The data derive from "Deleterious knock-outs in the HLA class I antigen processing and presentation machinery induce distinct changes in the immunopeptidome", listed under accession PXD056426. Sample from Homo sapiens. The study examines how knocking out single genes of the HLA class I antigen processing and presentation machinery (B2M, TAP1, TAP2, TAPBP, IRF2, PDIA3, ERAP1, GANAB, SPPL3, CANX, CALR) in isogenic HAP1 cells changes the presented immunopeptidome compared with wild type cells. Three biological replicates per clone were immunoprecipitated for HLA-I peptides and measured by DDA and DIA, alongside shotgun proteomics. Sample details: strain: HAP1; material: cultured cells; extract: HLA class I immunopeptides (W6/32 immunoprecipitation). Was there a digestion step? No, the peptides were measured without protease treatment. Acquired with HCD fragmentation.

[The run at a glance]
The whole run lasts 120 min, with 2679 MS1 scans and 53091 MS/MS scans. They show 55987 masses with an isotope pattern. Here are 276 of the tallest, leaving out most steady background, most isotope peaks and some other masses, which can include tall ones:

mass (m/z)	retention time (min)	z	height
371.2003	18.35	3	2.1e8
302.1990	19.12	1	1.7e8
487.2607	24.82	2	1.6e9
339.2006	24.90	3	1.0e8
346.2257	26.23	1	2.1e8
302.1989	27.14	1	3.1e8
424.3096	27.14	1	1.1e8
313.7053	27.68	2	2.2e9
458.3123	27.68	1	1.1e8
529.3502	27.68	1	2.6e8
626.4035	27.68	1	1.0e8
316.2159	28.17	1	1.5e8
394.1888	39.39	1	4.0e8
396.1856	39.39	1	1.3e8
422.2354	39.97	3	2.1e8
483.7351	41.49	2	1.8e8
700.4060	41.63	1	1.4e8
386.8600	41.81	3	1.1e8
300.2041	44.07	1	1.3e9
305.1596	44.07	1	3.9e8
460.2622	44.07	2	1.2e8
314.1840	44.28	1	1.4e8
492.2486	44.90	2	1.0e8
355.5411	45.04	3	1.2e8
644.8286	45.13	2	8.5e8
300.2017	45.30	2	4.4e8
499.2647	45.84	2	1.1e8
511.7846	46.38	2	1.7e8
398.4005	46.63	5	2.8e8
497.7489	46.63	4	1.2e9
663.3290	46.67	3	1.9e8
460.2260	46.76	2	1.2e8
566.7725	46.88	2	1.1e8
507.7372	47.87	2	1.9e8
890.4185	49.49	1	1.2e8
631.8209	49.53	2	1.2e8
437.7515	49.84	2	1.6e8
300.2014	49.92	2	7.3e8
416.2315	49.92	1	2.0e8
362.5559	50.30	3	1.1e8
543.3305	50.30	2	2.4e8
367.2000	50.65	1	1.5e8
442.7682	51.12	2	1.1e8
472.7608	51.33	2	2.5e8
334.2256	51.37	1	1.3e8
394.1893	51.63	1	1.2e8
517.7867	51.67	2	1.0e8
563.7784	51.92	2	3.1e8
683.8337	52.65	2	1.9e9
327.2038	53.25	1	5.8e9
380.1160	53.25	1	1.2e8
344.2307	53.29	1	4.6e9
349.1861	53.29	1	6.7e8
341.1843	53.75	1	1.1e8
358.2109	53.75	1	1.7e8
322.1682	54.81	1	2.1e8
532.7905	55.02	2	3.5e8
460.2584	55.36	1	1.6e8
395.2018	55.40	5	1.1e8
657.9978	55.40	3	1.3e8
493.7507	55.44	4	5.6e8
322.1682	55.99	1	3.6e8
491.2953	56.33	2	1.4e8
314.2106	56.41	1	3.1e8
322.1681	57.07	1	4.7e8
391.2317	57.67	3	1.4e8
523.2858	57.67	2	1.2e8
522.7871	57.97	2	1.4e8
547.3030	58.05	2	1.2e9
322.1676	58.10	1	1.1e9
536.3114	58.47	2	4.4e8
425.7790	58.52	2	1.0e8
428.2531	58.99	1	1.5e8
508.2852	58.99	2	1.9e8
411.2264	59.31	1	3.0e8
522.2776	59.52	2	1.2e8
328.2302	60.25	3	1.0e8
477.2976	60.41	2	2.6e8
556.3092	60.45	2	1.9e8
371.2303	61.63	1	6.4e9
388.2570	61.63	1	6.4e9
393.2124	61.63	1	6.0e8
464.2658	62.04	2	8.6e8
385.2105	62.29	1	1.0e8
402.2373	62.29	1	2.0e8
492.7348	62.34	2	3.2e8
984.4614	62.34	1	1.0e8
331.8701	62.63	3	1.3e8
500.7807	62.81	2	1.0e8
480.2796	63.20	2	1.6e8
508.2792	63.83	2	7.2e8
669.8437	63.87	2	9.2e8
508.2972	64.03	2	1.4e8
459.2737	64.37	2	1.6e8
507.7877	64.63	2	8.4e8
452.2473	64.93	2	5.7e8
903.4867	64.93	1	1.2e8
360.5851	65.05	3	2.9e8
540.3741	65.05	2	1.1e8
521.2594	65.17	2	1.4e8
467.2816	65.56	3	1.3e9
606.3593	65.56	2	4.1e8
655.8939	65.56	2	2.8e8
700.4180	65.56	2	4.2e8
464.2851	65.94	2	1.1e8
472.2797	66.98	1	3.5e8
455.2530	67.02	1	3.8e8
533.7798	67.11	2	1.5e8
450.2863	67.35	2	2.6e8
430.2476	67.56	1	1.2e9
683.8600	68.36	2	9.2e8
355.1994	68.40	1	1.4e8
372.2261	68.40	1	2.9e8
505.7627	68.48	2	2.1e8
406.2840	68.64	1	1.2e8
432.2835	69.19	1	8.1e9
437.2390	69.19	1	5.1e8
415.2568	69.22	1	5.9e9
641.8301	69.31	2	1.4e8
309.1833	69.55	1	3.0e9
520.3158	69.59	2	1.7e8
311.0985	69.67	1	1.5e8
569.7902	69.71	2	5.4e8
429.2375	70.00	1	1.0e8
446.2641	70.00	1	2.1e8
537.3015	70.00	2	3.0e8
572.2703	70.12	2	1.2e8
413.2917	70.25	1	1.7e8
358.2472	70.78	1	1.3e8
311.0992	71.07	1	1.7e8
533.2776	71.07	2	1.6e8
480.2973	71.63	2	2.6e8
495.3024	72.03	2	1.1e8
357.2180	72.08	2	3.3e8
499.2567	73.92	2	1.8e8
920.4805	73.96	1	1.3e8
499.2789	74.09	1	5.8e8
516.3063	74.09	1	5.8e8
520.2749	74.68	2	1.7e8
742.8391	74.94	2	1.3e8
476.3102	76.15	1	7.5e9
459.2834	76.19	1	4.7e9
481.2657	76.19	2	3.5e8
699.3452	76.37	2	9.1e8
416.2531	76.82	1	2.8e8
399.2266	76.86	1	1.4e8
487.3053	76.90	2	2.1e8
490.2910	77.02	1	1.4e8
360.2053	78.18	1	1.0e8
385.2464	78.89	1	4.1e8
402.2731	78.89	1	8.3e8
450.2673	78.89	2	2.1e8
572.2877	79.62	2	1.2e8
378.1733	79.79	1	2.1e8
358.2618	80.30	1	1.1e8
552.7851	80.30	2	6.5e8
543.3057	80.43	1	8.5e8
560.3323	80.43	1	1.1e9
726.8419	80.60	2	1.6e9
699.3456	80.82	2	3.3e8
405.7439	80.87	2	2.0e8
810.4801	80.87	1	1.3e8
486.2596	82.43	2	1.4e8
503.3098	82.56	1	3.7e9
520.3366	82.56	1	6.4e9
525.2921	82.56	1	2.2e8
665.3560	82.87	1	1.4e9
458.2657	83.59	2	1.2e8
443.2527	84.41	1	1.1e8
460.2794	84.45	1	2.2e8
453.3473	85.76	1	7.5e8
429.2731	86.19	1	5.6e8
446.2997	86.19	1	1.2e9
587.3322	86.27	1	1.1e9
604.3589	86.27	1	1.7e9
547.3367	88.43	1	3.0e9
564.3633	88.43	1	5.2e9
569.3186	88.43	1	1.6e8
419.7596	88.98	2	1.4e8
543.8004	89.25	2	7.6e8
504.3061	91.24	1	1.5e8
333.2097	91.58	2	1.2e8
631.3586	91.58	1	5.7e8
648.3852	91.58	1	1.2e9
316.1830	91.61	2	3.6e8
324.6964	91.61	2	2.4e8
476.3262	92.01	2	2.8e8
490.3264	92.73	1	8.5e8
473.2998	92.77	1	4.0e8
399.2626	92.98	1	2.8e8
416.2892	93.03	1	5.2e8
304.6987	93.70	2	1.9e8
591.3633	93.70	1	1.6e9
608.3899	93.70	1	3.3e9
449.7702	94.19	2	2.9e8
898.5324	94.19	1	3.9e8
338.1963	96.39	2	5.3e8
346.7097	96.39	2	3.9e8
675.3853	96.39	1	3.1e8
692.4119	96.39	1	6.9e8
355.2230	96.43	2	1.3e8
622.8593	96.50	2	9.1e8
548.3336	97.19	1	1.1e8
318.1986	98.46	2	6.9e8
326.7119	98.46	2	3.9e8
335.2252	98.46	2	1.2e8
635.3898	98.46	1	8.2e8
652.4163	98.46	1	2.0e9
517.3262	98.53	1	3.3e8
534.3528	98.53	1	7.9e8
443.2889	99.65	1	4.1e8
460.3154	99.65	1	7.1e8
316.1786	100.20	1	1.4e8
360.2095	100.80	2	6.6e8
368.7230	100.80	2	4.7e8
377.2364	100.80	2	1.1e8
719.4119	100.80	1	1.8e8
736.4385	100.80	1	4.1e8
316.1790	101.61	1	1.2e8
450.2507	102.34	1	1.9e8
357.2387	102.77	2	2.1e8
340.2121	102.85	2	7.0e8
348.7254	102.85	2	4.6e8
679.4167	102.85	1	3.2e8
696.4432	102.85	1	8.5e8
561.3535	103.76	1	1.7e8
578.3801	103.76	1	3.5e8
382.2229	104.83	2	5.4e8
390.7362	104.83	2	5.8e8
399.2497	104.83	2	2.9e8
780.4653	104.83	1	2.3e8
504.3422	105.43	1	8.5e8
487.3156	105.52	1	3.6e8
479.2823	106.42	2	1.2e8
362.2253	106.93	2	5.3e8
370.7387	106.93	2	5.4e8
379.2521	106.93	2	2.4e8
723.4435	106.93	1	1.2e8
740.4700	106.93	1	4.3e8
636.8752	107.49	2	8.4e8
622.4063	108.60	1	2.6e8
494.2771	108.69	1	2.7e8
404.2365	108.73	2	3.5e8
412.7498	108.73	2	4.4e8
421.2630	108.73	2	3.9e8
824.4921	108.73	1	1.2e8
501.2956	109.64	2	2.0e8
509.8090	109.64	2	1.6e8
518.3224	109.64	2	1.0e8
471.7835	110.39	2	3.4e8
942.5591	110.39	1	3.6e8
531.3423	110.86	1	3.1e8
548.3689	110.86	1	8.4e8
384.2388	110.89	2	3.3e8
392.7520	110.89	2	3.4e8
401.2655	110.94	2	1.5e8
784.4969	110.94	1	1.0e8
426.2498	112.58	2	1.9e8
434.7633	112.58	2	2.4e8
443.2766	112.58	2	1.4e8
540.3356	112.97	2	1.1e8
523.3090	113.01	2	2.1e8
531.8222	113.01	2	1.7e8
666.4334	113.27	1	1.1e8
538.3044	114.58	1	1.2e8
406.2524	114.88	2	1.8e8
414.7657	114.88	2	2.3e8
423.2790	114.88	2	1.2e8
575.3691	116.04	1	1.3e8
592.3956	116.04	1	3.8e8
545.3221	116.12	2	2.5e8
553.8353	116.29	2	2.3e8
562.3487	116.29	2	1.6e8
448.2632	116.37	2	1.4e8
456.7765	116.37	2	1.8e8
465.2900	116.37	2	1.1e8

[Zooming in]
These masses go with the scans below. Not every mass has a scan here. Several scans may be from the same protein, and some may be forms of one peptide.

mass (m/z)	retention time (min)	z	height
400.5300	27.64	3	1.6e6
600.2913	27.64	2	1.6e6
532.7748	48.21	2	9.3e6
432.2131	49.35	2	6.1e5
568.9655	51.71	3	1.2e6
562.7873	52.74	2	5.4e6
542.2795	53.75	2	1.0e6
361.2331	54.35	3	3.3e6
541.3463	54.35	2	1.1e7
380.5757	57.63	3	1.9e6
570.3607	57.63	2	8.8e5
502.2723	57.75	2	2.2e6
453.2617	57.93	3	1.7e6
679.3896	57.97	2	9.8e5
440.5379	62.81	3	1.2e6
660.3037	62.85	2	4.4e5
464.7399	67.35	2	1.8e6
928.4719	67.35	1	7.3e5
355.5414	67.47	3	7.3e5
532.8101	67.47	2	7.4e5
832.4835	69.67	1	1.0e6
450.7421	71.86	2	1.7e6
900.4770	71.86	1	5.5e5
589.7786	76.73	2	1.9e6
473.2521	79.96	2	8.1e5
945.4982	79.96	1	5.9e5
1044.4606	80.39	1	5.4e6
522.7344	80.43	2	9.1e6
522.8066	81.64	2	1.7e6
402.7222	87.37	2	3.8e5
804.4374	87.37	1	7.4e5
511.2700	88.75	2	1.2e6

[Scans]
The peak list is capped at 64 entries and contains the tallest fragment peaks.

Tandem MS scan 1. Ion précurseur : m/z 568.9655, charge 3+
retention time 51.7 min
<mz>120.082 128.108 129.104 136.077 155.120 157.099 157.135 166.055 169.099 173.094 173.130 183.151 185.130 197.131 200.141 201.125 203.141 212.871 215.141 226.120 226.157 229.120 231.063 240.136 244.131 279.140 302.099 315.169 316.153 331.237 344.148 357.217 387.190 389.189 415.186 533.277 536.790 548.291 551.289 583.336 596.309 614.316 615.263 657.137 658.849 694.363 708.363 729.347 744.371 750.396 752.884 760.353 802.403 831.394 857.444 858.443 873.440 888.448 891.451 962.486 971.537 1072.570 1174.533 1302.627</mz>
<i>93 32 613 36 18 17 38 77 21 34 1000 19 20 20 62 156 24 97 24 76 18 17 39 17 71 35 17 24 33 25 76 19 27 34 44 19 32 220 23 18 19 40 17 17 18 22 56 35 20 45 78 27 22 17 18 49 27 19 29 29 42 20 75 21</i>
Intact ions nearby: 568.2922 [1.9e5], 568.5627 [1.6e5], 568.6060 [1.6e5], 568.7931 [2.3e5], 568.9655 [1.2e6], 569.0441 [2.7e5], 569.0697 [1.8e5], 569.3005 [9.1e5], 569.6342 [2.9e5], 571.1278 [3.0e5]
Sequence: unidentified

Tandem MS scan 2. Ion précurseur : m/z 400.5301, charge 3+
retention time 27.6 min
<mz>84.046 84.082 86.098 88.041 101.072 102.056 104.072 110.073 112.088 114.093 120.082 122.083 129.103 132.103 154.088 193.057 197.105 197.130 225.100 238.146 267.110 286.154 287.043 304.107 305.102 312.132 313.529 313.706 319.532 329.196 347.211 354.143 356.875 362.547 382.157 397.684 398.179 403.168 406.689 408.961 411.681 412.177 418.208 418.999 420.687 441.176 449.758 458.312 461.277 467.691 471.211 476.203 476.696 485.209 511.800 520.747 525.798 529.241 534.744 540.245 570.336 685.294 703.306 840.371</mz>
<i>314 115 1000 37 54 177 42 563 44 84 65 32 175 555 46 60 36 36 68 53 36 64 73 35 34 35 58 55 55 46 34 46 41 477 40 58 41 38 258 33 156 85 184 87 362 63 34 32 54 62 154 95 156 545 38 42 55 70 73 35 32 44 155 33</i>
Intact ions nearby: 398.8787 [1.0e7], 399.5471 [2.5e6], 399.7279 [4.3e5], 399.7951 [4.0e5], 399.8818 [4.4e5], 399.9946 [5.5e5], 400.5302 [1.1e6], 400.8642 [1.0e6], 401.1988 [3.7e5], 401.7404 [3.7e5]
Sequence: REDQSSHEVL
Probability correct: 0.99
Marked peaks: 84.046 (immonium E-H2O), 86.098 (immonium L/I), 88.041 (immonium D), 101.072 (immonium Q), 102.056 (immonium E), 110.073 (immonium H), 112.088 (immonium R-NH3), 114.093 (y1-H2O), 132.103 (y1), 197.105 (int. SH-CO), 225.100 (int. SH), 267.110 (int. HE), 286.154 (b2), 312.132 (int. SSH), 354.143 (int. SHE), 411.681 (b7-H2O++), 412.177 (b7-NH3++), 420.687 (b7++), 441.176 (int. SSHE), 476.203 (b8-H2O++), 476.696 (b8-NH3++), 485.209 (b8++), 529.241 (b4), 534.744 (b9++), 685.294 (b6-H2O), 703.306 (b6), 840.371 (b7)

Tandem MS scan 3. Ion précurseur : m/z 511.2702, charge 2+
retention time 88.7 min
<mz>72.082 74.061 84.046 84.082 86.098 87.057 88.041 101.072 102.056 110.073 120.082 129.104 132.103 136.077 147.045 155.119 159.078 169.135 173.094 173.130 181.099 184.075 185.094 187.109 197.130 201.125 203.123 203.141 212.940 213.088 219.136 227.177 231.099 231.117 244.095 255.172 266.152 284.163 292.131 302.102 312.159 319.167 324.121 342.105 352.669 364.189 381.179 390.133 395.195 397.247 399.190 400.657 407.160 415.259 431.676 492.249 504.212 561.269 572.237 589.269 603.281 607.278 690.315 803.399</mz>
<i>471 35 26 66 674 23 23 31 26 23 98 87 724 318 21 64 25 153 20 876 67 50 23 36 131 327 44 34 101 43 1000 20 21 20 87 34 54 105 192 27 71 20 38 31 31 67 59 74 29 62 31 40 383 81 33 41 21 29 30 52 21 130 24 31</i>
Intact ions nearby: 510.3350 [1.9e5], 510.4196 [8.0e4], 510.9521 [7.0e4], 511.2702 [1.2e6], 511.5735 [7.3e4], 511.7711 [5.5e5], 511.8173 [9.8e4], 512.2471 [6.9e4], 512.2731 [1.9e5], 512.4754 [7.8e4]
Sequence: SIYQDPVSL
Probability correct: 0.99
Marked peaks: 72.082 (immonium V), 84.046 (immonium Q-NH3), 86.098 (immonium L/I), 88.041 (immonium D), 101.072 (immonium Q), 132.103 (y1), 136.077 (immonium Y), 169.135 (int. PV-CO), 173.130 (a2), 185.094 (int. DP-CO), 187.109 (int. VS), 197.130 (int. PV), 201.125 (b2), 213.088 (int. DP), 219.136 (y2), 244.095 (int. QD), 266.152 (int. PVS-H2O), 284.163 (int. PVS), 292.131 (int. YQ), 312.159 (int. DPV), 364.189 (b3), 397.247 (y4-H2O), 399.190 (int. DPVS), 407.160 (int. YQD), 415.259 (y4), 492.249 (b4), 504.212 (int. YQDP), 589.269 (b5-H2O), 607.278 (b5), 803.399 (b7)

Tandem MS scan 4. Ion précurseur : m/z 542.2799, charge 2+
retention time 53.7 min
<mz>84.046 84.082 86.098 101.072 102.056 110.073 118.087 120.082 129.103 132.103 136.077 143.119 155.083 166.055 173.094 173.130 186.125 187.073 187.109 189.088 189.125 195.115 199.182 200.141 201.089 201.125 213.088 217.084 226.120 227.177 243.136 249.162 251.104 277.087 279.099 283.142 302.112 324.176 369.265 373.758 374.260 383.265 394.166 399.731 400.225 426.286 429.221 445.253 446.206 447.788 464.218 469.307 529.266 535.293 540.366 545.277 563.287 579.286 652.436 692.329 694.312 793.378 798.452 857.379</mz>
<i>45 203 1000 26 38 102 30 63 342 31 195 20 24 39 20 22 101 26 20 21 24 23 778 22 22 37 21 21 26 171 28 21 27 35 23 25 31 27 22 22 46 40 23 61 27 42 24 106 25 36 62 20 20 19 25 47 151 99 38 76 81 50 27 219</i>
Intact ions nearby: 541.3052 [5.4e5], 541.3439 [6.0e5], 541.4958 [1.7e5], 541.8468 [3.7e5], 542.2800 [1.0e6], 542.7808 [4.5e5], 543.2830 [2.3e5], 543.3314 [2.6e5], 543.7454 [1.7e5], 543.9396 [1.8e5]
Sequence: LIYDGKVEM(ox)
Probability correct: 0.99
Marked peaks: 84.046 (immonium E-H2O), 84.082 (immonium K-NH3), 86.098 (immonium L/I), 102.056 (immonium E), 136.077 (immonium Y), 166.055 (y1), 186.125 (int. GK), 199.182 (a2), 227.177 (b2), 251.104 (int. YD-CO), 277.087 (y2-H2O), 279.099 (int. YD), 394.166 (y3), 400.225 (int. DGKV), 464.218 (int. YDGK), 579.286 (y5), 694.312 (y6), 793.378 (y7-CH4SO), 857.379 (y7)

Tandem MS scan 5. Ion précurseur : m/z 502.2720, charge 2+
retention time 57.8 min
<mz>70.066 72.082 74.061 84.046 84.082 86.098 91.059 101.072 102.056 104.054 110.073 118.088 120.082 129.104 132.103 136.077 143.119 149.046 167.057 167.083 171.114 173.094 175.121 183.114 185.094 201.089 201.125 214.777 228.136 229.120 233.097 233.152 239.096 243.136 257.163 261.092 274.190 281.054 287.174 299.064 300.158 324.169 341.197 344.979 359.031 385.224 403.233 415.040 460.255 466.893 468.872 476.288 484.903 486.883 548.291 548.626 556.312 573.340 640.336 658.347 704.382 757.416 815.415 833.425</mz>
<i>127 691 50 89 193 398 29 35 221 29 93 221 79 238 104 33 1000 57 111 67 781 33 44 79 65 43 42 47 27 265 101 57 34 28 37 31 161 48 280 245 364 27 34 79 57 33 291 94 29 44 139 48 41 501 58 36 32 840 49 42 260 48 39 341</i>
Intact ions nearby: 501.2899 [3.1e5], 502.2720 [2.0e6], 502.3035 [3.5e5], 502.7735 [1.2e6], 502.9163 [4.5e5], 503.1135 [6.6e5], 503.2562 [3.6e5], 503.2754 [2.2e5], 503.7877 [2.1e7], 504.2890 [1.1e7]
Sequence: AVEMPSRTL
Probability correct: 0.99
Marked peaks: 70.066 (immonium P), 72.082 (immonium V), 74.061 (immonium T), 84.046 (immonium E-H2O), 86.098 (immonium L/I), 102.056 (immonium E), 104.054 (immonium M), 132.103 (y1), 143.119 (a2), 167.083 (int. PS-H2O), 171.114 (b2), 185.094 (int. PS), 201.125 (int. VE-CO), 229.120 (int. VE), 233.097 (int. EM-CO), 233.152 (y2), 261.092 (int. EM), 287.174 (y5++), 300.158 (b3), 341.197 (int. PSR), 476.288 (y4), 556.312 (y5-NH3), 573.340 (y5), 704.382 (y6), 815.415 (y7-H2O), 833.425 (y7)

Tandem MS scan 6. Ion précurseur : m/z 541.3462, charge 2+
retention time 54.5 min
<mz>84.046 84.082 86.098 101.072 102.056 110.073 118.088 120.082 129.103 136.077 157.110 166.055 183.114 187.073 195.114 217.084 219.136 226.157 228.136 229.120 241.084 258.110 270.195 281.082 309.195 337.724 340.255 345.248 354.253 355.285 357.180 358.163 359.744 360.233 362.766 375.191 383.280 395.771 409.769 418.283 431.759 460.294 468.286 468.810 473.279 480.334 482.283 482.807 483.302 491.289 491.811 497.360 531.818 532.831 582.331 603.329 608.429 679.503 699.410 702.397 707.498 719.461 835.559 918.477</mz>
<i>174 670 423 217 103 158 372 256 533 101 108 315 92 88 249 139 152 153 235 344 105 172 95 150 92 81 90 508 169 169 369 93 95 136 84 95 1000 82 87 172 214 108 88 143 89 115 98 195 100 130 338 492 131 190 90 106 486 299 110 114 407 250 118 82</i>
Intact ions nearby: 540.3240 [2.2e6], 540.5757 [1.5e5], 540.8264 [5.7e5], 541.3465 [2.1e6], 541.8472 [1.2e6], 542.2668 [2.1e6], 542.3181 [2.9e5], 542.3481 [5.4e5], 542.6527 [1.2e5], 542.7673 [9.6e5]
Sequence: RLLPKVQEV
Probability correct: 0.99
Marked peaks: 84.046 (immonium E-H2O), 84.082 (immonium K-NH3), 86.098 (immonium L/I), 101.072 (immonium Q), 102.056 (immonium E), 118.088 (y1), 226.157 (int. PK), 228.136 (int. VQ), 229.120 (y2-H2O), 258.110 (int. QE), 270.195 (b2), 345.248 (b6-H2O++), 354.253 (b6++), 355.285 (a3), 357.180 (y3-H2O), 358.163 (y3-NH3), 375.191 (y3), 383.280 (b3), 409.769 (b7-NH3++), 418.283 (b7++), 480.334 (b4), 482.807 (b8++), 483.302 (b8++ iso1), 532.831 (precursor-NH3++), 582.331 (int. PKVQE), 608.429 (b5), 679.503 (a6), 699.410 (y6), 707.498 (b6), 835.559 (b7)

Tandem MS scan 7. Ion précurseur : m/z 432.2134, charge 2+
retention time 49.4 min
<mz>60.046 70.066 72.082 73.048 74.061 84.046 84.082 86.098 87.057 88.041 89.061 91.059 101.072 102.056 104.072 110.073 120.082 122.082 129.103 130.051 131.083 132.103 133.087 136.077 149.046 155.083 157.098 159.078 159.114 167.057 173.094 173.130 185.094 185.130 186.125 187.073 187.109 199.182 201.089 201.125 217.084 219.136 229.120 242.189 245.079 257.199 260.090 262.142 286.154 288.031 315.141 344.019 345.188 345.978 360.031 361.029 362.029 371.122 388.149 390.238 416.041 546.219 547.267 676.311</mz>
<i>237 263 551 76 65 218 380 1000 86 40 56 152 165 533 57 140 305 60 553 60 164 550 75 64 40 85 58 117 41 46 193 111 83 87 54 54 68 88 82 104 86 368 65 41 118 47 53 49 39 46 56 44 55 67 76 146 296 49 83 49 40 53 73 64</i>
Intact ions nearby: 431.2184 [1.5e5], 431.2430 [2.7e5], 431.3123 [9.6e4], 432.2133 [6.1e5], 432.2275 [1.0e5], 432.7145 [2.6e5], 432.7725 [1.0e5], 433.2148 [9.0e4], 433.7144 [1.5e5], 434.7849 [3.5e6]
Sequence: SAQGSDVSL
Probability correct: 0.75
Close rivals: another sequence or form 0.25
Marked peaks: 60.046 (a1), 72.082 (immonium V), 84.046 (immonium Q-NH3), 86.098 (immonium L/I), 88.041 (immonium D), 101.072 (immonium Q), 131.083 (a2), 132.103 (y1), 159.078 (b2), 201.125 (y2-H2O), 219.136 (y2), 260.090 (int. GSD), 388.149 (int. QGSD), 546.219 (b6)

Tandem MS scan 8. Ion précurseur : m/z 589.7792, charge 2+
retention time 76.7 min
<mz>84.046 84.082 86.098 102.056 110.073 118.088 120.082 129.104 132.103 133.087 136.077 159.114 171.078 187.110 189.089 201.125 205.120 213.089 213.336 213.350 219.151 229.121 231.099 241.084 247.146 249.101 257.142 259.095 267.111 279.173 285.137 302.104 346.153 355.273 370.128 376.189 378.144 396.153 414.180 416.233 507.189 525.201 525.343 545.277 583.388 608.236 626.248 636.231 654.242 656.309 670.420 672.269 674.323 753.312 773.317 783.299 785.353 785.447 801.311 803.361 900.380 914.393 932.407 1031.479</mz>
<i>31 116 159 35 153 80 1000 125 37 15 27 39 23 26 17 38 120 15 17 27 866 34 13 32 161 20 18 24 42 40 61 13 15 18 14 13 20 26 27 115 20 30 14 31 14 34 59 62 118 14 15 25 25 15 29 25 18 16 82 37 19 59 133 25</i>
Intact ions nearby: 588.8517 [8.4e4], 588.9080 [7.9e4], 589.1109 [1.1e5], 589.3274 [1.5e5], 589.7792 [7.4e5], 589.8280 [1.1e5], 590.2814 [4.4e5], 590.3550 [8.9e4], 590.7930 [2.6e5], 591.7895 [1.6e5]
Sequence: FVEEEEHFL
Probability correct: 0.99
Marked peaks: 84.046 (immonium E-H2O), 86.098 (immonium L/I), 102.056 (immonium E), 110.073 (immonium H), 120.082 (immonium F), 132.103 (y1), 201.125 (int. VE-CO), 219.151 (a2), 229.121 (int. VE), 231.099 (int. EE-CO), 241.084 (int. EE-H2O), 247.146 (b2), 249.101 (int. EH-H2O), 257.142 (int. HF-CO), 259.095 (int. EE), 267.111 (int. EH), 279.173 (y2), 285.137 (int. HF), 376.189 (b3), 378.144 (int. EEH-H2O), 396.153 (int. EEH), 414.180 (int. EHF), 416.233 (y3), 525.201 (int. EEEH), 545.277 (y4), 656.309 (y5-H2O), 674.323 (y5), 785.353 (y6-H2O), 803.361 (y6), 900.380 (b7), 914.393 (y7-H2O), 932.407 (y7), 1031.479 (y8)
Probably co-isolated: KLLDLSDSTSV [z=2] - 118.088 (y1), 205.120 (y2), 355.273 (b3), 583.388 (b5), 670.420 (b6), 785.447 (b7)

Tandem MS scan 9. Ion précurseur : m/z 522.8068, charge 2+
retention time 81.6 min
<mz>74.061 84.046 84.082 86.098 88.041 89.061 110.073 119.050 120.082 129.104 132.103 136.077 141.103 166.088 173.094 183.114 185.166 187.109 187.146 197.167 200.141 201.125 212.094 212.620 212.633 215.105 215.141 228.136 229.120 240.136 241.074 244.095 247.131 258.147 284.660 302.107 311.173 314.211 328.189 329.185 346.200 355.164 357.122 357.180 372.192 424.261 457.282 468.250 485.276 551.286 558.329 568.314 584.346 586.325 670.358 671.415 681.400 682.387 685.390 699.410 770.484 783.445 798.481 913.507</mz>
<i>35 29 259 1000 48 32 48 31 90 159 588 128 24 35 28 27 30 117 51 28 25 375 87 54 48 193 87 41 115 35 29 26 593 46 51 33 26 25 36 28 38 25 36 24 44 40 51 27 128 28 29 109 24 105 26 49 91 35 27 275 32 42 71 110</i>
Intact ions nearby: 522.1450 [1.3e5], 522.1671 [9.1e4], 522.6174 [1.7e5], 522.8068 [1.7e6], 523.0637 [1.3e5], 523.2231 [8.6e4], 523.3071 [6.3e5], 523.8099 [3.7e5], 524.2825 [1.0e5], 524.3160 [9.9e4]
Sequence: KENITIVDI
Probability correct: 0.99
Marked peaks: 74.061 (immonium T), 84.046 (immonium E-H2O), 84.082 (immonium K-NH3), 86.098 (immonium L/I), 88.041 (immonium D), 132.103 (y1), 187.109 (int. VD-CO), 187.146 (int. IT-CO), 200.141 (int. NI-CO), 215.105 (int. VD), 215.141 (int. IT), 228.136 (int. NI), 229.120 (y2-H2O), 240.136 (b2-H2O), 244.095 (int. EN), 247.131 (y2), 258.147 (b2), 284.660 (b5-H2O++), 311.173 (int. NIT-H2O), 314.211 (int. TIV), 328.189 (y3-H2O), 329.185 (int. NIT), 346.200 (y3), 355.164 (b3-NH3), 357.180 (int. ENI), 372.192 (b3), 457.282 (a4), 468.250 (b4-NH3), 485.276 (b4), 558.329 (a5), 568.314 (b5-H2O), 586.325 (b5), 671.415 (a6), 681.400 (b6-H2O), 682.387 (b6-NH3), 699.410 (b6), 770.484 (a7), 798.481 (b7), 913.507 (b8)

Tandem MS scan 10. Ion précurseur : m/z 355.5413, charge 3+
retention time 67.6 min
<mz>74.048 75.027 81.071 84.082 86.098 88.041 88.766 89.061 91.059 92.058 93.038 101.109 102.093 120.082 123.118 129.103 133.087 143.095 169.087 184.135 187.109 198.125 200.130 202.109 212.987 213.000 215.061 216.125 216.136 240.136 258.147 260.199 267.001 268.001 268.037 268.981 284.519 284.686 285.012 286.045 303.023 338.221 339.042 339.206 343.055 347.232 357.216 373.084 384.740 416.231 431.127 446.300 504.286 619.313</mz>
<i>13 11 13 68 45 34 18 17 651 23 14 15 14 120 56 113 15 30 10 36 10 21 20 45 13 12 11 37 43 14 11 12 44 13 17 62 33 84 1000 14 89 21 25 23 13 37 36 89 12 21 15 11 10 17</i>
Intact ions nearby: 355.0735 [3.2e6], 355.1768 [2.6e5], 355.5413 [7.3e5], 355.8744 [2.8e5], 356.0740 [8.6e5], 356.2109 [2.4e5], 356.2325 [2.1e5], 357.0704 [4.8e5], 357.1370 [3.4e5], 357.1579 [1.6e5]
Sequence: KEVFDVSKL
Probability correct: 0.90
Marked peaks: 84.082 (immonium K-NH3), 86.098 (immonium L/I), 88.041 (immonium D), 101.109 (a1), 120.082 (immonium F), 240.136 (b2-H2O), 258.147 (b2), 260.199 (y2), 339.206 (b3-H2O), 347.232 (y3), 357.216 (b3), 446.300 (y4), 504.286 (b4), 619.313 (b5)

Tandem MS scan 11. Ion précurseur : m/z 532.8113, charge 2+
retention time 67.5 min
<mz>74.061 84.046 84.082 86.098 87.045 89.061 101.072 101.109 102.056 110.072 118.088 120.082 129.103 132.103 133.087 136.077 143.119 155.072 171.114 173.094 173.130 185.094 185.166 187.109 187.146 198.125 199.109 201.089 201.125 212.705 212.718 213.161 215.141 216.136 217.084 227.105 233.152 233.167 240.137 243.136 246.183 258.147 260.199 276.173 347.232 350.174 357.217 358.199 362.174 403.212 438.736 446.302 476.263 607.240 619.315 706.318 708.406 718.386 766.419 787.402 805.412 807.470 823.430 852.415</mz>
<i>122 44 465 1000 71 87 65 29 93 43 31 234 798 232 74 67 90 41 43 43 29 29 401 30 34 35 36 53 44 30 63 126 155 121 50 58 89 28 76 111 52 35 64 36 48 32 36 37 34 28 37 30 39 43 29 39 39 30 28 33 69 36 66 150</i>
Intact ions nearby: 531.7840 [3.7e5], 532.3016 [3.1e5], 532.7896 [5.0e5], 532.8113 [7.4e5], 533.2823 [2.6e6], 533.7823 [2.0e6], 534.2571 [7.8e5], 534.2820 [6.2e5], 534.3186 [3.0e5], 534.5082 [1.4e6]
The same neutral mass as scan 10, in a different charge state and at about the same time. The peaks in common include scan 10's b2, b3, b5, y2, y3 and y4.
Sequence: KEVFDVSKL
Probability correct: 0.99
Marked peaks: 84.046 (immonium E-H2O), 84.082 (immonium K-NH3), 86.098 (immonium L/I), 101.109 (a1), 102.056 (immonium E), 120.082 (immonium F), 132.103 (y1), 215.141 (y4-NH3++), 240.137 (b2-H2O), 258.147 (b2), 260.199 (y2), 347.232 (y3), 357.217 (b3), 362.174 (int. VFD), 403.212 (b7++), 446.302 (y4), 619.315 (b5), 708.406 (y6), 718.386 (b6), 787.402 (b7-H2O), 805.412 (b7), 807.470 (y7)

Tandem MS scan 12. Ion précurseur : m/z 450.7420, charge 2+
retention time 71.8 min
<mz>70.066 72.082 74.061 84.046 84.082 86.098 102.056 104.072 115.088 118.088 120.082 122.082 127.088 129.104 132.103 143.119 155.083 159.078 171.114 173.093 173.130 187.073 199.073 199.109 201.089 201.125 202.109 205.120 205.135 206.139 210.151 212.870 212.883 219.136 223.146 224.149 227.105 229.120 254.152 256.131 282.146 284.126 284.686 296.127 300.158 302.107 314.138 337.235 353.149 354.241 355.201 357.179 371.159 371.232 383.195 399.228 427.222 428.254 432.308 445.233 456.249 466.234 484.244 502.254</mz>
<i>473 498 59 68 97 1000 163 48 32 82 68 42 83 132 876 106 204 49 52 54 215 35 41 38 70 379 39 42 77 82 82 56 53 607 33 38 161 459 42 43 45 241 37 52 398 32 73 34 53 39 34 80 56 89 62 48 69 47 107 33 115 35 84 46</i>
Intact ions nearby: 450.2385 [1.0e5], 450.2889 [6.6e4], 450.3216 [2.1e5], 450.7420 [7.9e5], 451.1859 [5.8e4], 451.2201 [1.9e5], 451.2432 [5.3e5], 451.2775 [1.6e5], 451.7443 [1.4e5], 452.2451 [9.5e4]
Sequence: VEAVGPESL
Probability correct: 0.99
Marked peaks: 70.066 (immonium P), 72.082 (immonium V), 84.046 (immonium E-H2O), 86.098 (immonium L/I), 102.056 (immonium E), 127.088 (int. GP-CO), 132.103 (y1), 143.119 (int. AV-CO), 155.083 (int. GP), 171.114 (int. AV), 173.093 (int. EA-CO), 199.109 (int. PE-CO), 201.089 (int. EA), 201.125 (a2), 219.136 (y2), 227.105 (int. PE), 229.120 (b2), 254.152 (int. VGP), 282.146 (b3-H2O), 284.126 (int. GPE), 296.127 (int. PES-H2O), 300.158 (b3), 314.138 (int. PES), 357.179 (int. EAVG), 371.159 (int. GPES), 371.232 (a4), 383.195 (int. VGPE), 399.228 (b4), 427.222 (y4-H2O), 428.254 (a5), 445.233 (y4), 456.249 (b5), 484.244 (y5-H2O), 502.254 (y5)

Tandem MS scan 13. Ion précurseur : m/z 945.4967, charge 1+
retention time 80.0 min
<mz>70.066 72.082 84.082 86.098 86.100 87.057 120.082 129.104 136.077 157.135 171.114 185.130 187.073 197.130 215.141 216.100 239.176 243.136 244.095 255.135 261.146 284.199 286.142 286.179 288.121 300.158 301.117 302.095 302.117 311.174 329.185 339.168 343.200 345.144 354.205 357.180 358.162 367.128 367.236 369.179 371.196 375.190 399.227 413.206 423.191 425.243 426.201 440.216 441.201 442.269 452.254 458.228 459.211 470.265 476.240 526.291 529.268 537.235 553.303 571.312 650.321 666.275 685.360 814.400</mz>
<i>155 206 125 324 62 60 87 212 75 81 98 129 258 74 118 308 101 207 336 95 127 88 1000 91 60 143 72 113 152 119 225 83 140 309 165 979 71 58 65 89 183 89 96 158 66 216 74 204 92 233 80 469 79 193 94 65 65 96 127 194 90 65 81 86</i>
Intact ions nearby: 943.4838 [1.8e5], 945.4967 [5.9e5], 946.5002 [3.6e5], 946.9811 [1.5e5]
Sequence: GEVALTNEL
Probability correct: 0.99
Marked peaks: 72.082 (immonium V), 86.098 (immonium L/I), 87.057 (immonium N), 157.135 (int. AL-CO), 171.114 (int. VA), 185.130 (int. AL), 187.073 (b2), 197.130 (int. LT-H2O), 215.141 (int. LT), 216.100 (int. TN), 243.136 (y2-H2O), 244.095 (int. NE), 261.146 (y2), 284.199 (int. VAL), 286.142 (b3), 286.179 (int. ALT), 300.158 (int. EVA), 329.185 (a4), 339.168 (b4-H2O), 345.144 (int. TNE), 357.180 (b4), 375.190 (y3), 442.269 (a5), 452.254 (b5-H2O), 458.228 (y4-H2O), 459.211 (y4-NH3), 470.265 (b5), 476.240 (y4), 553.303 (b6-H2O), 571.312 (b6), 685.360 (b7), 814.400 (b8)

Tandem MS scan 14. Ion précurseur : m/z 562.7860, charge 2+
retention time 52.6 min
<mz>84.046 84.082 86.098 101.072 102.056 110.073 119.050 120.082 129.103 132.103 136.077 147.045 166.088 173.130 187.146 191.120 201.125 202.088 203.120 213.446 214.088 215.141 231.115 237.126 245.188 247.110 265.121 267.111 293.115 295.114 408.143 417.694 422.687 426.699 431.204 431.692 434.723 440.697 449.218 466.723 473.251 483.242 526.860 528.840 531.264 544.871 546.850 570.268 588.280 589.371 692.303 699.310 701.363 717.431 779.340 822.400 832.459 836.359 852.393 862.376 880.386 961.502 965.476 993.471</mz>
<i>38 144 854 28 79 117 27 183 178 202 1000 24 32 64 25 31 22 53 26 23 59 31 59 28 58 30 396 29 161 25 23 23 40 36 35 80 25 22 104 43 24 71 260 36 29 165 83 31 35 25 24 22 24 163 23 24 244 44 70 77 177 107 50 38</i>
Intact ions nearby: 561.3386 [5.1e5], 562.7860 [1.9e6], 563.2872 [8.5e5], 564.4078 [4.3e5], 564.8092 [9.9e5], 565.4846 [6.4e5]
Sequence: YEDQRSTIL
Probability correct: 0.90
Marked peaks: 84.046 (immonium E-H2O), 86.098 (immonium L/I), 101.072 (immonium Q), 102.056 (immonium E), 132.103 (y1), 136.077 (immonium Y), 187.146 (int. TI-CO), 215.141 (int. TI), 245.188 (y2), 265.121 (a2), 293.115 (b2), 408.143 (b3), 431.692 (b7-H2O++), 440.697 (b7++), 473.251 (int. QRST), 589.371 (y5), 692.303 (b5), 717.431 (y6), 779.340 (b6), 832.459 (y7), 852.393 (a7), 862.376 (b7-H2O), 880.386 (b7), 961.502 (y8), 965.476 (a8), 993.471 (b8)

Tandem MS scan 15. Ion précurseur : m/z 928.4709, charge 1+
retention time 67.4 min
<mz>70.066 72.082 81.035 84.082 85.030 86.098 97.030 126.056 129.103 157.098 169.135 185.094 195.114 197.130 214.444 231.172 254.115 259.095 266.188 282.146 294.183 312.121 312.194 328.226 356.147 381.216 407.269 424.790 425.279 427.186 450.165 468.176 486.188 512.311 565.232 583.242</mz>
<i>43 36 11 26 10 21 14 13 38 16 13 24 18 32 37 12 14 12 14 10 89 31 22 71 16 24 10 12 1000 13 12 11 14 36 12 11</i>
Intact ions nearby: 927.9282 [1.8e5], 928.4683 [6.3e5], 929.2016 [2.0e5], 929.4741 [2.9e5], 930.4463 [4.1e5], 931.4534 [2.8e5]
Sequence: EEASSPPVL
Probability correct: 0.99
Marked peaks: 70.066 (immonium P), 72.082 (immonium V), 86.098 (immonium L/I), 157.098 (int. SP-CO), 169.135 (int. PV-CO), 185.094 (int. SP), 195.114 (int. PP), 197.130 (int. PV), 231.172 (y2), 259.095 (b2), 282.146 (int. SPP), 294.183 (int. PPV), 328.226 (y3), 381.216 (int. SPPV), 407.269 (y4-H2O), 425.279 (y4), 486.188 (b5-H2O), 512.311 (y5), 583.242 (b6-H2O)

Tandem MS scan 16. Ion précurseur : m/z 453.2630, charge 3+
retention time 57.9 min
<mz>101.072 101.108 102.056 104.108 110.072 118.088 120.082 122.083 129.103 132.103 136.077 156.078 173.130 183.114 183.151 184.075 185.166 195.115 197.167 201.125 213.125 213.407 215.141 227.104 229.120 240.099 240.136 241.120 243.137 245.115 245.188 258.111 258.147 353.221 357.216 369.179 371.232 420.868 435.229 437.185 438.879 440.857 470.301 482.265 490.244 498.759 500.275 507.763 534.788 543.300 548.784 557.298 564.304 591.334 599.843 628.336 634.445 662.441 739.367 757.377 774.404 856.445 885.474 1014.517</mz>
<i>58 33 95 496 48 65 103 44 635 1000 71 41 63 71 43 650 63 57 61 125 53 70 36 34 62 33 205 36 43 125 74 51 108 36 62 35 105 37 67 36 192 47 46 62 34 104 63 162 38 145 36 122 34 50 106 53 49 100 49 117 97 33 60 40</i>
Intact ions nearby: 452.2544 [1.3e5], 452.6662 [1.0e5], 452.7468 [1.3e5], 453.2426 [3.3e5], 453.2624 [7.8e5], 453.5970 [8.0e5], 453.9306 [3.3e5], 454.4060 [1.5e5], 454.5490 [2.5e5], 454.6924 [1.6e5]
Sequence: KELEQEKEVLL
Probability correct: 0.99
Marked peaks: 101.072 (immonium Q), 101.108 (a1), 102.056 (immonium E), 132.103 (y1), 240.136 (b2-H2O), 241.120 (b2-NH3), 245.188 (y2), 258.147 (b2), 353.221 (b3-H2O), 357.216 (int. KEV), 371.232 (b3), 470.301 (int. KEVL), 482.265 (b4-H2O), 498.759 (b8-H2O++), 500.275 (b4), 507.763 (b8++), 548.784 (b9-NH3++), 557.298 (b9++), 628.336 (b5), 739.367 (b6-H2O), 757.377 (b6), 885.474 (b7), 1014.517 (b8)

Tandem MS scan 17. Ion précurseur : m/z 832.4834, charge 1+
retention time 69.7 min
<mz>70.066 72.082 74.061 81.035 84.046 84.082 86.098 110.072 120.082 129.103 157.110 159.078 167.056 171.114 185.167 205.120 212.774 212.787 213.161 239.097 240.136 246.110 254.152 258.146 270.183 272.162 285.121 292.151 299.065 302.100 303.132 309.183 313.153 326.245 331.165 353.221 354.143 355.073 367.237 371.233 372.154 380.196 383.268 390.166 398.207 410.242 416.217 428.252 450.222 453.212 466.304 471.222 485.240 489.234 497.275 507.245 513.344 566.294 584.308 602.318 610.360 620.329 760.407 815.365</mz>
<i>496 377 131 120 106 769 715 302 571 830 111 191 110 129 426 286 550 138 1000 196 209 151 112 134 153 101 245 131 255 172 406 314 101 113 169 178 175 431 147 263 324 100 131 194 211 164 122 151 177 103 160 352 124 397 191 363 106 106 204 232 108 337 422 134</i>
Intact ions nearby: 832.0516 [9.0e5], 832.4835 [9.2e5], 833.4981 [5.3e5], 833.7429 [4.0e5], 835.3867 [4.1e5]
Sequence: VLIGTGSSV
Probability correct: 0.95
Marked peaks: 72.082 (immonium V), 74.061 (immonium T), 86.098 (immonium L/I), 185.167 (a2), 205.120 (y2), 213.161 (b2), 246.110 (int. TGS), 254.152 (int. IGT-H2O), 272.162 (int. IGT), 292.151 (y3), 303.132 (int. GTGS), 326.245 (b3), 331.165 (y4-H2O), 383.268 (b4), 450.222 (y5), 466.304 (b5-H2O), 489.234 (y6-H2O), 507.245 (y6), 602.318 (y7-H2O), 610.360 (b7-H2O), 620.329 (y7)

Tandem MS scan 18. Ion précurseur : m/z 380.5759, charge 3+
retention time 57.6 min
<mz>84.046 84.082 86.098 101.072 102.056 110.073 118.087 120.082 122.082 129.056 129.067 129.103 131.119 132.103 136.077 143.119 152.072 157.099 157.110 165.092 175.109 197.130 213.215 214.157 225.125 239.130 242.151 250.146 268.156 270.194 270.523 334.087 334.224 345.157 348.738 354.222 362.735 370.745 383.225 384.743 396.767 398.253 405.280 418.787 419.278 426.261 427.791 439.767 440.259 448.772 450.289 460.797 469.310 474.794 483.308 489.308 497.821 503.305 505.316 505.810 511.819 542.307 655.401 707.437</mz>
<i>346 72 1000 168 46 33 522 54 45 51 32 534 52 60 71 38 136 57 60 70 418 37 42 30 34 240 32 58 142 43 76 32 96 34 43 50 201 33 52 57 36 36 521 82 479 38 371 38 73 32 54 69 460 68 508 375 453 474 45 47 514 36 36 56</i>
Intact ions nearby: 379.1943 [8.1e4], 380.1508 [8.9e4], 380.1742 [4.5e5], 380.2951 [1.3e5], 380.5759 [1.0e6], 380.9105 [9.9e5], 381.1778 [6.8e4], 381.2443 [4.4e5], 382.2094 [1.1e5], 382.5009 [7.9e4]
Sequence: RIAGIRGIQGV
Probability correct: 0.99
Marked peaks: 84.046 (immonium Q-NH3), 86.098 (immonium L/I), 101.072 (immonium Q), 118.087 (y1), 129.067 (int. AG), 157.099 (y2-H2O), 175.109 (y2), 214.157 (int. IQ-CO), 242.151 (int. IQ), 270.194 (b2), 334.224 (b6++), 354.222 (b7-NH3++), 362.735 (b7++), 398.253 (b4), 419.278 (b8++), 474.794 (b9-NH3++), 483.308 (b9++), 503.305 (b10-NH3++), 511.819 (b10++), 707.437 (b7-NH3)

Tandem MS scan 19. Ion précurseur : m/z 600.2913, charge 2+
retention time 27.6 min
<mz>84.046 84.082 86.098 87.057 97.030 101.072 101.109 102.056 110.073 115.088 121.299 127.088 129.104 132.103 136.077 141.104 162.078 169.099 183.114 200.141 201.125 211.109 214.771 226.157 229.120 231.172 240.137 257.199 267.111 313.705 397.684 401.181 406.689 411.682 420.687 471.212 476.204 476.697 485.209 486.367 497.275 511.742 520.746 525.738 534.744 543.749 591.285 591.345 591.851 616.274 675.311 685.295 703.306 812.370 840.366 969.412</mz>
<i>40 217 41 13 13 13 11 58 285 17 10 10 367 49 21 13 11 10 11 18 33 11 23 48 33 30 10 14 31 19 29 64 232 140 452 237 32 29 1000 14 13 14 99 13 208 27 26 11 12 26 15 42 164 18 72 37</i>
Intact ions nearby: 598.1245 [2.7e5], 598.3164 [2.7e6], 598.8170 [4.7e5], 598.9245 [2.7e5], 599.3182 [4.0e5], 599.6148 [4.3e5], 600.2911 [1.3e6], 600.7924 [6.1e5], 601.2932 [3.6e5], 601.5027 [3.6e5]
The same neutral mass as scan 2, at another charge and at about the same time. The peaks in common include that scan's b6, b7, b7++, b8++, b9++ and y1.
Sequence: REDQSSHEVL
Probability correct: 0.99
Marked peaks: 84.046 (immonium E-H2O), 86.098 (immonium L/I), 101.072 (immonium Q), 102.056 (immonium E), 110.073 (immonium H), 132.103 (y1), 201.125 (int. EV-CO), 211.109 (int. EV-H2O), 229.120 (int. EV), 231.172 (y2), 267.111 (int. HE), 401.181 (b3), 411.682 (b7-H2O++), 420.687 (b7++), 476.204 (b8-H2O++), 476.697 (b8-NH3++), 485.209 (b8++), 497.275 (y4), 525.738 (b9-H2O++), 534.744 (b9++), 591.285 (precursor-H2O++), 616.274 (b5), 675.311 (a6), 685.295 (b6-H2O), 703.306 (b6), 812.370 (a7), 840.366 (b7), 969.412 (b8)

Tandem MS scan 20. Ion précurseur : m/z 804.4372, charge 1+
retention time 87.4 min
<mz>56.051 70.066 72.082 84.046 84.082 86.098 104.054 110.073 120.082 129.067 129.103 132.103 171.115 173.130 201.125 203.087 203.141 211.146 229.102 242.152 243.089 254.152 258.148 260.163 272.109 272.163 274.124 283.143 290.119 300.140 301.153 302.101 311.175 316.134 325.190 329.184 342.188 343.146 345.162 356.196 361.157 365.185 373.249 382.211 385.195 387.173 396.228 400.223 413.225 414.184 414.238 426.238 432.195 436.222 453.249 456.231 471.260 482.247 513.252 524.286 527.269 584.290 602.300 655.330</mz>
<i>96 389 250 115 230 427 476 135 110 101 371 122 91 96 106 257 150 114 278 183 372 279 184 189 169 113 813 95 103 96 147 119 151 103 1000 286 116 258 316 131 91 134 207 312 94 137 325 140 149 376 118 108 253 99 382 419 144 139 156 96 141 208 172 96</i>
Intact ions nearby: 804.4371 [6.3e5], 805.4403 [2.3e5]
Sequence: AAMASLGAL
Probability correct: 0.99
Marked peaks: 86.098 (immonium L/I), 104.054 (immonium M), 132.103 (y1), 203.141 (y2), 242.152 (y3-H2O), 254.152 (int. ASL-H2O), 258.148 (int. SLG), 260.163 (y3), 272.109 (int. MAS-H2O), 272.163 (int. ASL), 274.124 (b3), 290.119 (int. MAS), 329.184 (int. ASLG), 345.162 (b4), 361.157 (int. AMAS), 373.249 (y4), 414.184 (b5-H2O), 432.195 (b5), 527.269 (b6-H2O), 584.290 (b7-H2O), 602.300 (b7), 655.330 (b8-H2O)

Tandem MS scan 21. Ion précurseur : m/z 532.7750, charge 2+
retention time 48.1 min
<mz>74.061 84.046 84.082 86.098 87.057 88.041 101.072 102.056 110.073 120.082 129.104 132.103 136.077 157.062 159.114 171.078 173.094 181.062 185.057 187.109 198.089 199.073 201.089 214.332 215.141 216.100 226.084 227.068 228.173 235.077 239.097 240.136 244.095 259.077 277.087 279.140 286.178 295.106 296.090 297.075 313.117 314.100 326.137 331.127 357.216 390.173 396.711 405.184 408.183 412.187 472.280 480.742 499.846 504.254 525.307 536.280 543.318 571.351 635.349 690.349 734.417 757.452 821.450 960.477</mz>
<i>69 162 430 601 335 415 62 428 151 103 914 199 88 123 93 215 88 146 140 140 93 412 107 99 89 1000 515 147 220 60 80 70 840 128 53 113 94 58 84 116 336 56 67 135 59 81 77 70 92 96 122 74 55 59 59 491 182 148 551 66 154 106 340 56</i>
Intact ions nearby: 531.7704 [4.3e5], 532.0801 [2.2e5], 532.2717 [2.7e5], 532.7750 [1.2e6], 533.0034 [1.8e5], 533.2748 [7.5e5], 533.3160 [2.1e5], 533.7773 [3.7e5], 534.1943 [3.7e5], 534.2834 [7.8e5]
Sequence: NESVVKEM(ox)L
Probability correct: 0.99
Marked peaks: 84.046 (immonium E-H2O), 84.082 (immonium K-NH3), 86.098 (immonium L/I), 87.057 (a1), 102.056 (immonium E), 132.103 (y1), 159.114 (int. SV-CO), 187.109 (int. SV), 215.141 (y2-CH4SO), 216.100 (a2), 226.084 (b2-H2O), 227.068 (b2-NH3), 228.173 (int. VK), 244.095 (b2), 259.077 (int. EM(ox)-H2O), 277.087 (int. EM(ox)), 279.140 (y2), 286.178 (int. SVV), 313.117 (b3-H2O), 314.100 (b3-NH3), 331.127 (b3), 357.216 (int. VKE), 390.173 (y3-H2O), 405.184 (int. KEM(ox)), 408.183 (y3), 412.187 (b4-H2O), 472.280 (y4-CH4SO), 504.254 (int. VKEM(ox)), 536.280 (y4), 571.351 (y5-CH4SO), 635.349 (y5), 734.417 (y6), 757.452 (y7-CH4SO), 821.450 (y7)

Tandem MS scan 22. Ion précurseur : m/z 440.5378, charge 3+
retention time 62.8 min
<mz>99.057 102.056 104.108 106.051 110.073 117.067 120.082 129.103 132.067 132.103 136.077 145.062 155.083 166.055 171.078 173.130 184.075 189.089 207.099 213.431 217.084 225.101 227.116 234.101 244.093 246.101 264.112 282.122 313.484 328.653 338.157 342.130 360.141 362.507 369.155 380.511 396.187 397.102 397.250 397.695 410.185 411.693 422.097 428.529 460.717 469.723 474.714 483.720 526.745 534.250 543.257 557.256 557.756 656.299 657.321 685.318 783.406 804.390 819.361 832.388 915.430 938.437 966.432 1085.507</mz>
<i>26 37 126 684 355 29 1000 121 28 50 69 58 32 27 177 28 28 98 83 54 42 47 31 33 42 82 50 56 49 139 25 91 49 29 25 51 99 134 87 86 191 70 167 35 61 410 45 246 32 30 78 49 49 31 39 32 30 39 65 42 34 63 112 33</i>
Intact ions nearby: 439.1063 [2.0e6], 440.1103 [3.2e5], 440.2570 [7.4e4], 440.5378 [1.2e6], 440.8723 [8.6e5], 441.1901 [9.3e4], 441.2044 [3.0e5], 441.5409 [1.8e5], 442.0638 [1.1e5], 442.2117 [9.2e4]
Sequence: GSHSMRYFFTS
Probability correct: 0.99
Marked peaks: 106.051 (y1), 110.073 (immonium H), 117.067 (a2), 120.082 (immonium F), 136.077 (immonium Y), 145.062 (b2), 189.089 (y2-H2O), 207.099 (y2), 225.101 (int. SH), 264.112 (b3-H2O), 282.122 (b3), 328.653 (b6++), 369.155 (b4), 410.185 (b7++), 474.714 (b8-H2O++), 483.720 (b8++), 557.256 (b9++), 557.756 (b9++ iso1), 656.299 (b6), 819.361 (b7), 938.437 (a8), 966.432 (b8)

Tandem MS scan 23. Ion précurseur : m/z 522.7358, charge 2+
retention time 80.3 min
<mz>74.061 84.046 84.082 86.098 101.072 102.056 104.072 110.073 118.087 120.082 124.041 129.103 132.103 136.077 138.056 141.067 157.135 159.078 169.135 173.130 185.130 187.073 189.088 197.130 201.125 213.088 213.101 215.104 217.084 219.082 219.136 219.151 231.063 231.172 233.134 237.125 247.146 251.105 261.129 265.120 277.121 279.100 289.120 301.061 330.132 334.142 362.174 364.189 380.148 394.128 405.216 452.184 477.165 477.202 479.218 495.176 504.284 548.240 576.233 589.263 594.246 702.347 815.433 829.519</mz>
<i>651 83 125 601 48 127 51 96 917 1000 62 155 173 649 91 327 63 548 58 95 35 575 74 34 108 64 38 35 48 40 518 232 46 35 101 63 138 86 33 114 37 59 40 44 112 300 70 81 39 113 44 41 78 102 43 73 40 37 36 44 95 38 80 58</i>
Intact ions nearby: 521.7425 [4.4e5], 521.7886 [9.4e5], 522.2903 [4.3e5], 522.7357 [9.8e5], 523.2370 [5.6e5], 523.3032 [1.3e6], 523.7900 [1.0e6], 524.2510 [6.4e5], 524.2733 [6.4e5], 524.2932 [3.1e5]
Sequence: GEFVDDYTV
Probability correct: 0.99
Marked peaks: 74.061 (immonium T), 84.046 (immonium E-H2O), 102.056 (immonium E), 118.087 (y1), 120.082 (immonium F), 136.077 (immonium Y), 159.078 (a2), 187.073 (b2), 201.125 (y2-H2O), 215.104 (int. VD), 219.136 (y2), 219.151 (int. FV-CO), 231.063 (int. DD), 237.125 (int. YT-CO), 247.146 (int. FV), 251.105 (int. DY-CO), 265.120 (int. YT), 277.121 (int. EF), 279.100 (int. DY), 330.132 (int. VDD), 334.142 (b3), 362.174 (int. FVD), 364.189 (y3-H2O), 380.148 (int. DYT), 394.128 (int. DDY), 477.202 (int. FVDD), 479.218 (y4-H2O), 495.176 (int. DDYT), 548.240 (b5), 594.246 (y5-H2O)

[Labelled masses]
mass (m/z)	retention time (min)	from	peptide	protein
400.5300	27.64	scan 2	REDQSSHEVL	HECTD4
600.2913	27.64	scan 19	REDQSSHEVL	HECTD4
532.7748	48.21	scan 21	NESVVKEM(ox)L	PSMD14
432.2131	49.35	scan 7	SAQGSDVSL (uncertain)	HLA-A (or a close relative), if the peptide is right
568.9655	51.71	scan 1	no label	-
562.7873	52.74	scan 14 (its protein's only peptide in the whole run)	YEDQRSTIL	RBMX2 (rests on one peptide)
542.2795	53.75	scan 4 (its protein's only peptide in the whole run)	LIYDGKVEM(ox)	POLR3F (rests on one peptide)
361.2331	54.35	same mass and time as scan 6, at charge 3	RLLPKVQEV	SAPCD2
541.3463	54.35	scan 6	RLLPKVQEV	SAPCD2
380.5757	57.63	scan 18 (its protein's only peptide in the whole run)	RIAGIRGIQGV	EFR3A (rests on one peptide)
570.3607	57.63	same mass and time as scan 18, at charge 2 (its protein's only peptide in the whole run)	RIAGIRGIQGV	EFR3A (rests on one peptide)
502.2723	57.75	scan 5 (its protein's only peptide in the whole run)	AVEMPSRTL	RIMS4 (rests on one peptide)
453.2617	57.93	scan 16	KELEQEKEVLL	SAPCD2
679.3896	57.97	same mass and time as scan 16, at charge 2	KELEQEKEVLL	SAPCD2
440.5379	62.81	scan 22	GSHSMRYFFTS	HLA-A
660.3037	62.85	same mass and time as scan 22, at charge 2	GSHSMRYFFTS	HLA-A
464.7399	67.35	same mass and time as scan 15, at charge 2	EEASSPPVL	ASPM
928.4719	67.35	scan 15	EEASSPPVL	ASPM
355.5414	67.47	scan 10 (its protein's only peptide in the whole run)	KEVFDVSKL	DDX10 (rests on one peptide)
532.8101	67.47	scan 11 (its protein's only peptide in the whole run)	KEVFDVSKL	DDX10 (rests on one peptide)
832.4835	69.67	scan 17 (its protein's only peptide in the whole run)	VLIGTGSSV	TTC38 (rests on one peptide)
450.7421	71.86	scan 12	VEAVGPESL	RIPOR1
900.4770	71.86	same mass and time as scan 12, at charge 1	VEAVGPESL	RIPOR1
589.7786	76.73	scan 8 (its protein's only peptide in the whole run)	FVEEEEHFL	RNF187 (rests on one peptide)
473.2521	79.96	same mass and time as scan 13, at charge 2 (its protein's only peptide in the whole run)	GEVALTNEL	CCDC110 (rests on one peptide)
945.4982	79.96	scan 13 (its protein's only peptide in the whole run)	GEVALTNEL	CCDC110 (rests on one peptide)
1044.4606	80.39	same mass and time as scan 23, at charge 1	GEFVDDYTV	PSMD14
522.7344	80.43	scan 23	GEFVDDYTV	PSMD14
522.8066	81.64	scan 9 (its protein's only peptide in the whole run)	KENITIVDI	TMEM126A (rests on one peptide)
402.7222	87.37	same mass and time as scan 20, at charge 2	AAMASLGAL	SSR4
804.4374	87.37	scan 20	AAMASLGAL	SSR4
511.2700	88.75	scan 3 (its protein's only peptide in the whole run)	SIYQDPVSL	TRIM62 (rests on one peptide)

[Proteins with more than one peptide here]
- Scans 6 and 16: 2 peptides of Suppressor APC domain-containing protein 2 (SAPCD2, Q86UD0). These scans cover residues 233-243 and 290-298 of its 394 residues.
- Scans 21 and 23: 2 peptides of 26S proteasome non-ATPase regulatory subunit 14 (PSMD14, O00487). These scans cover residues 59-67 and 241-249 of its 310 residues.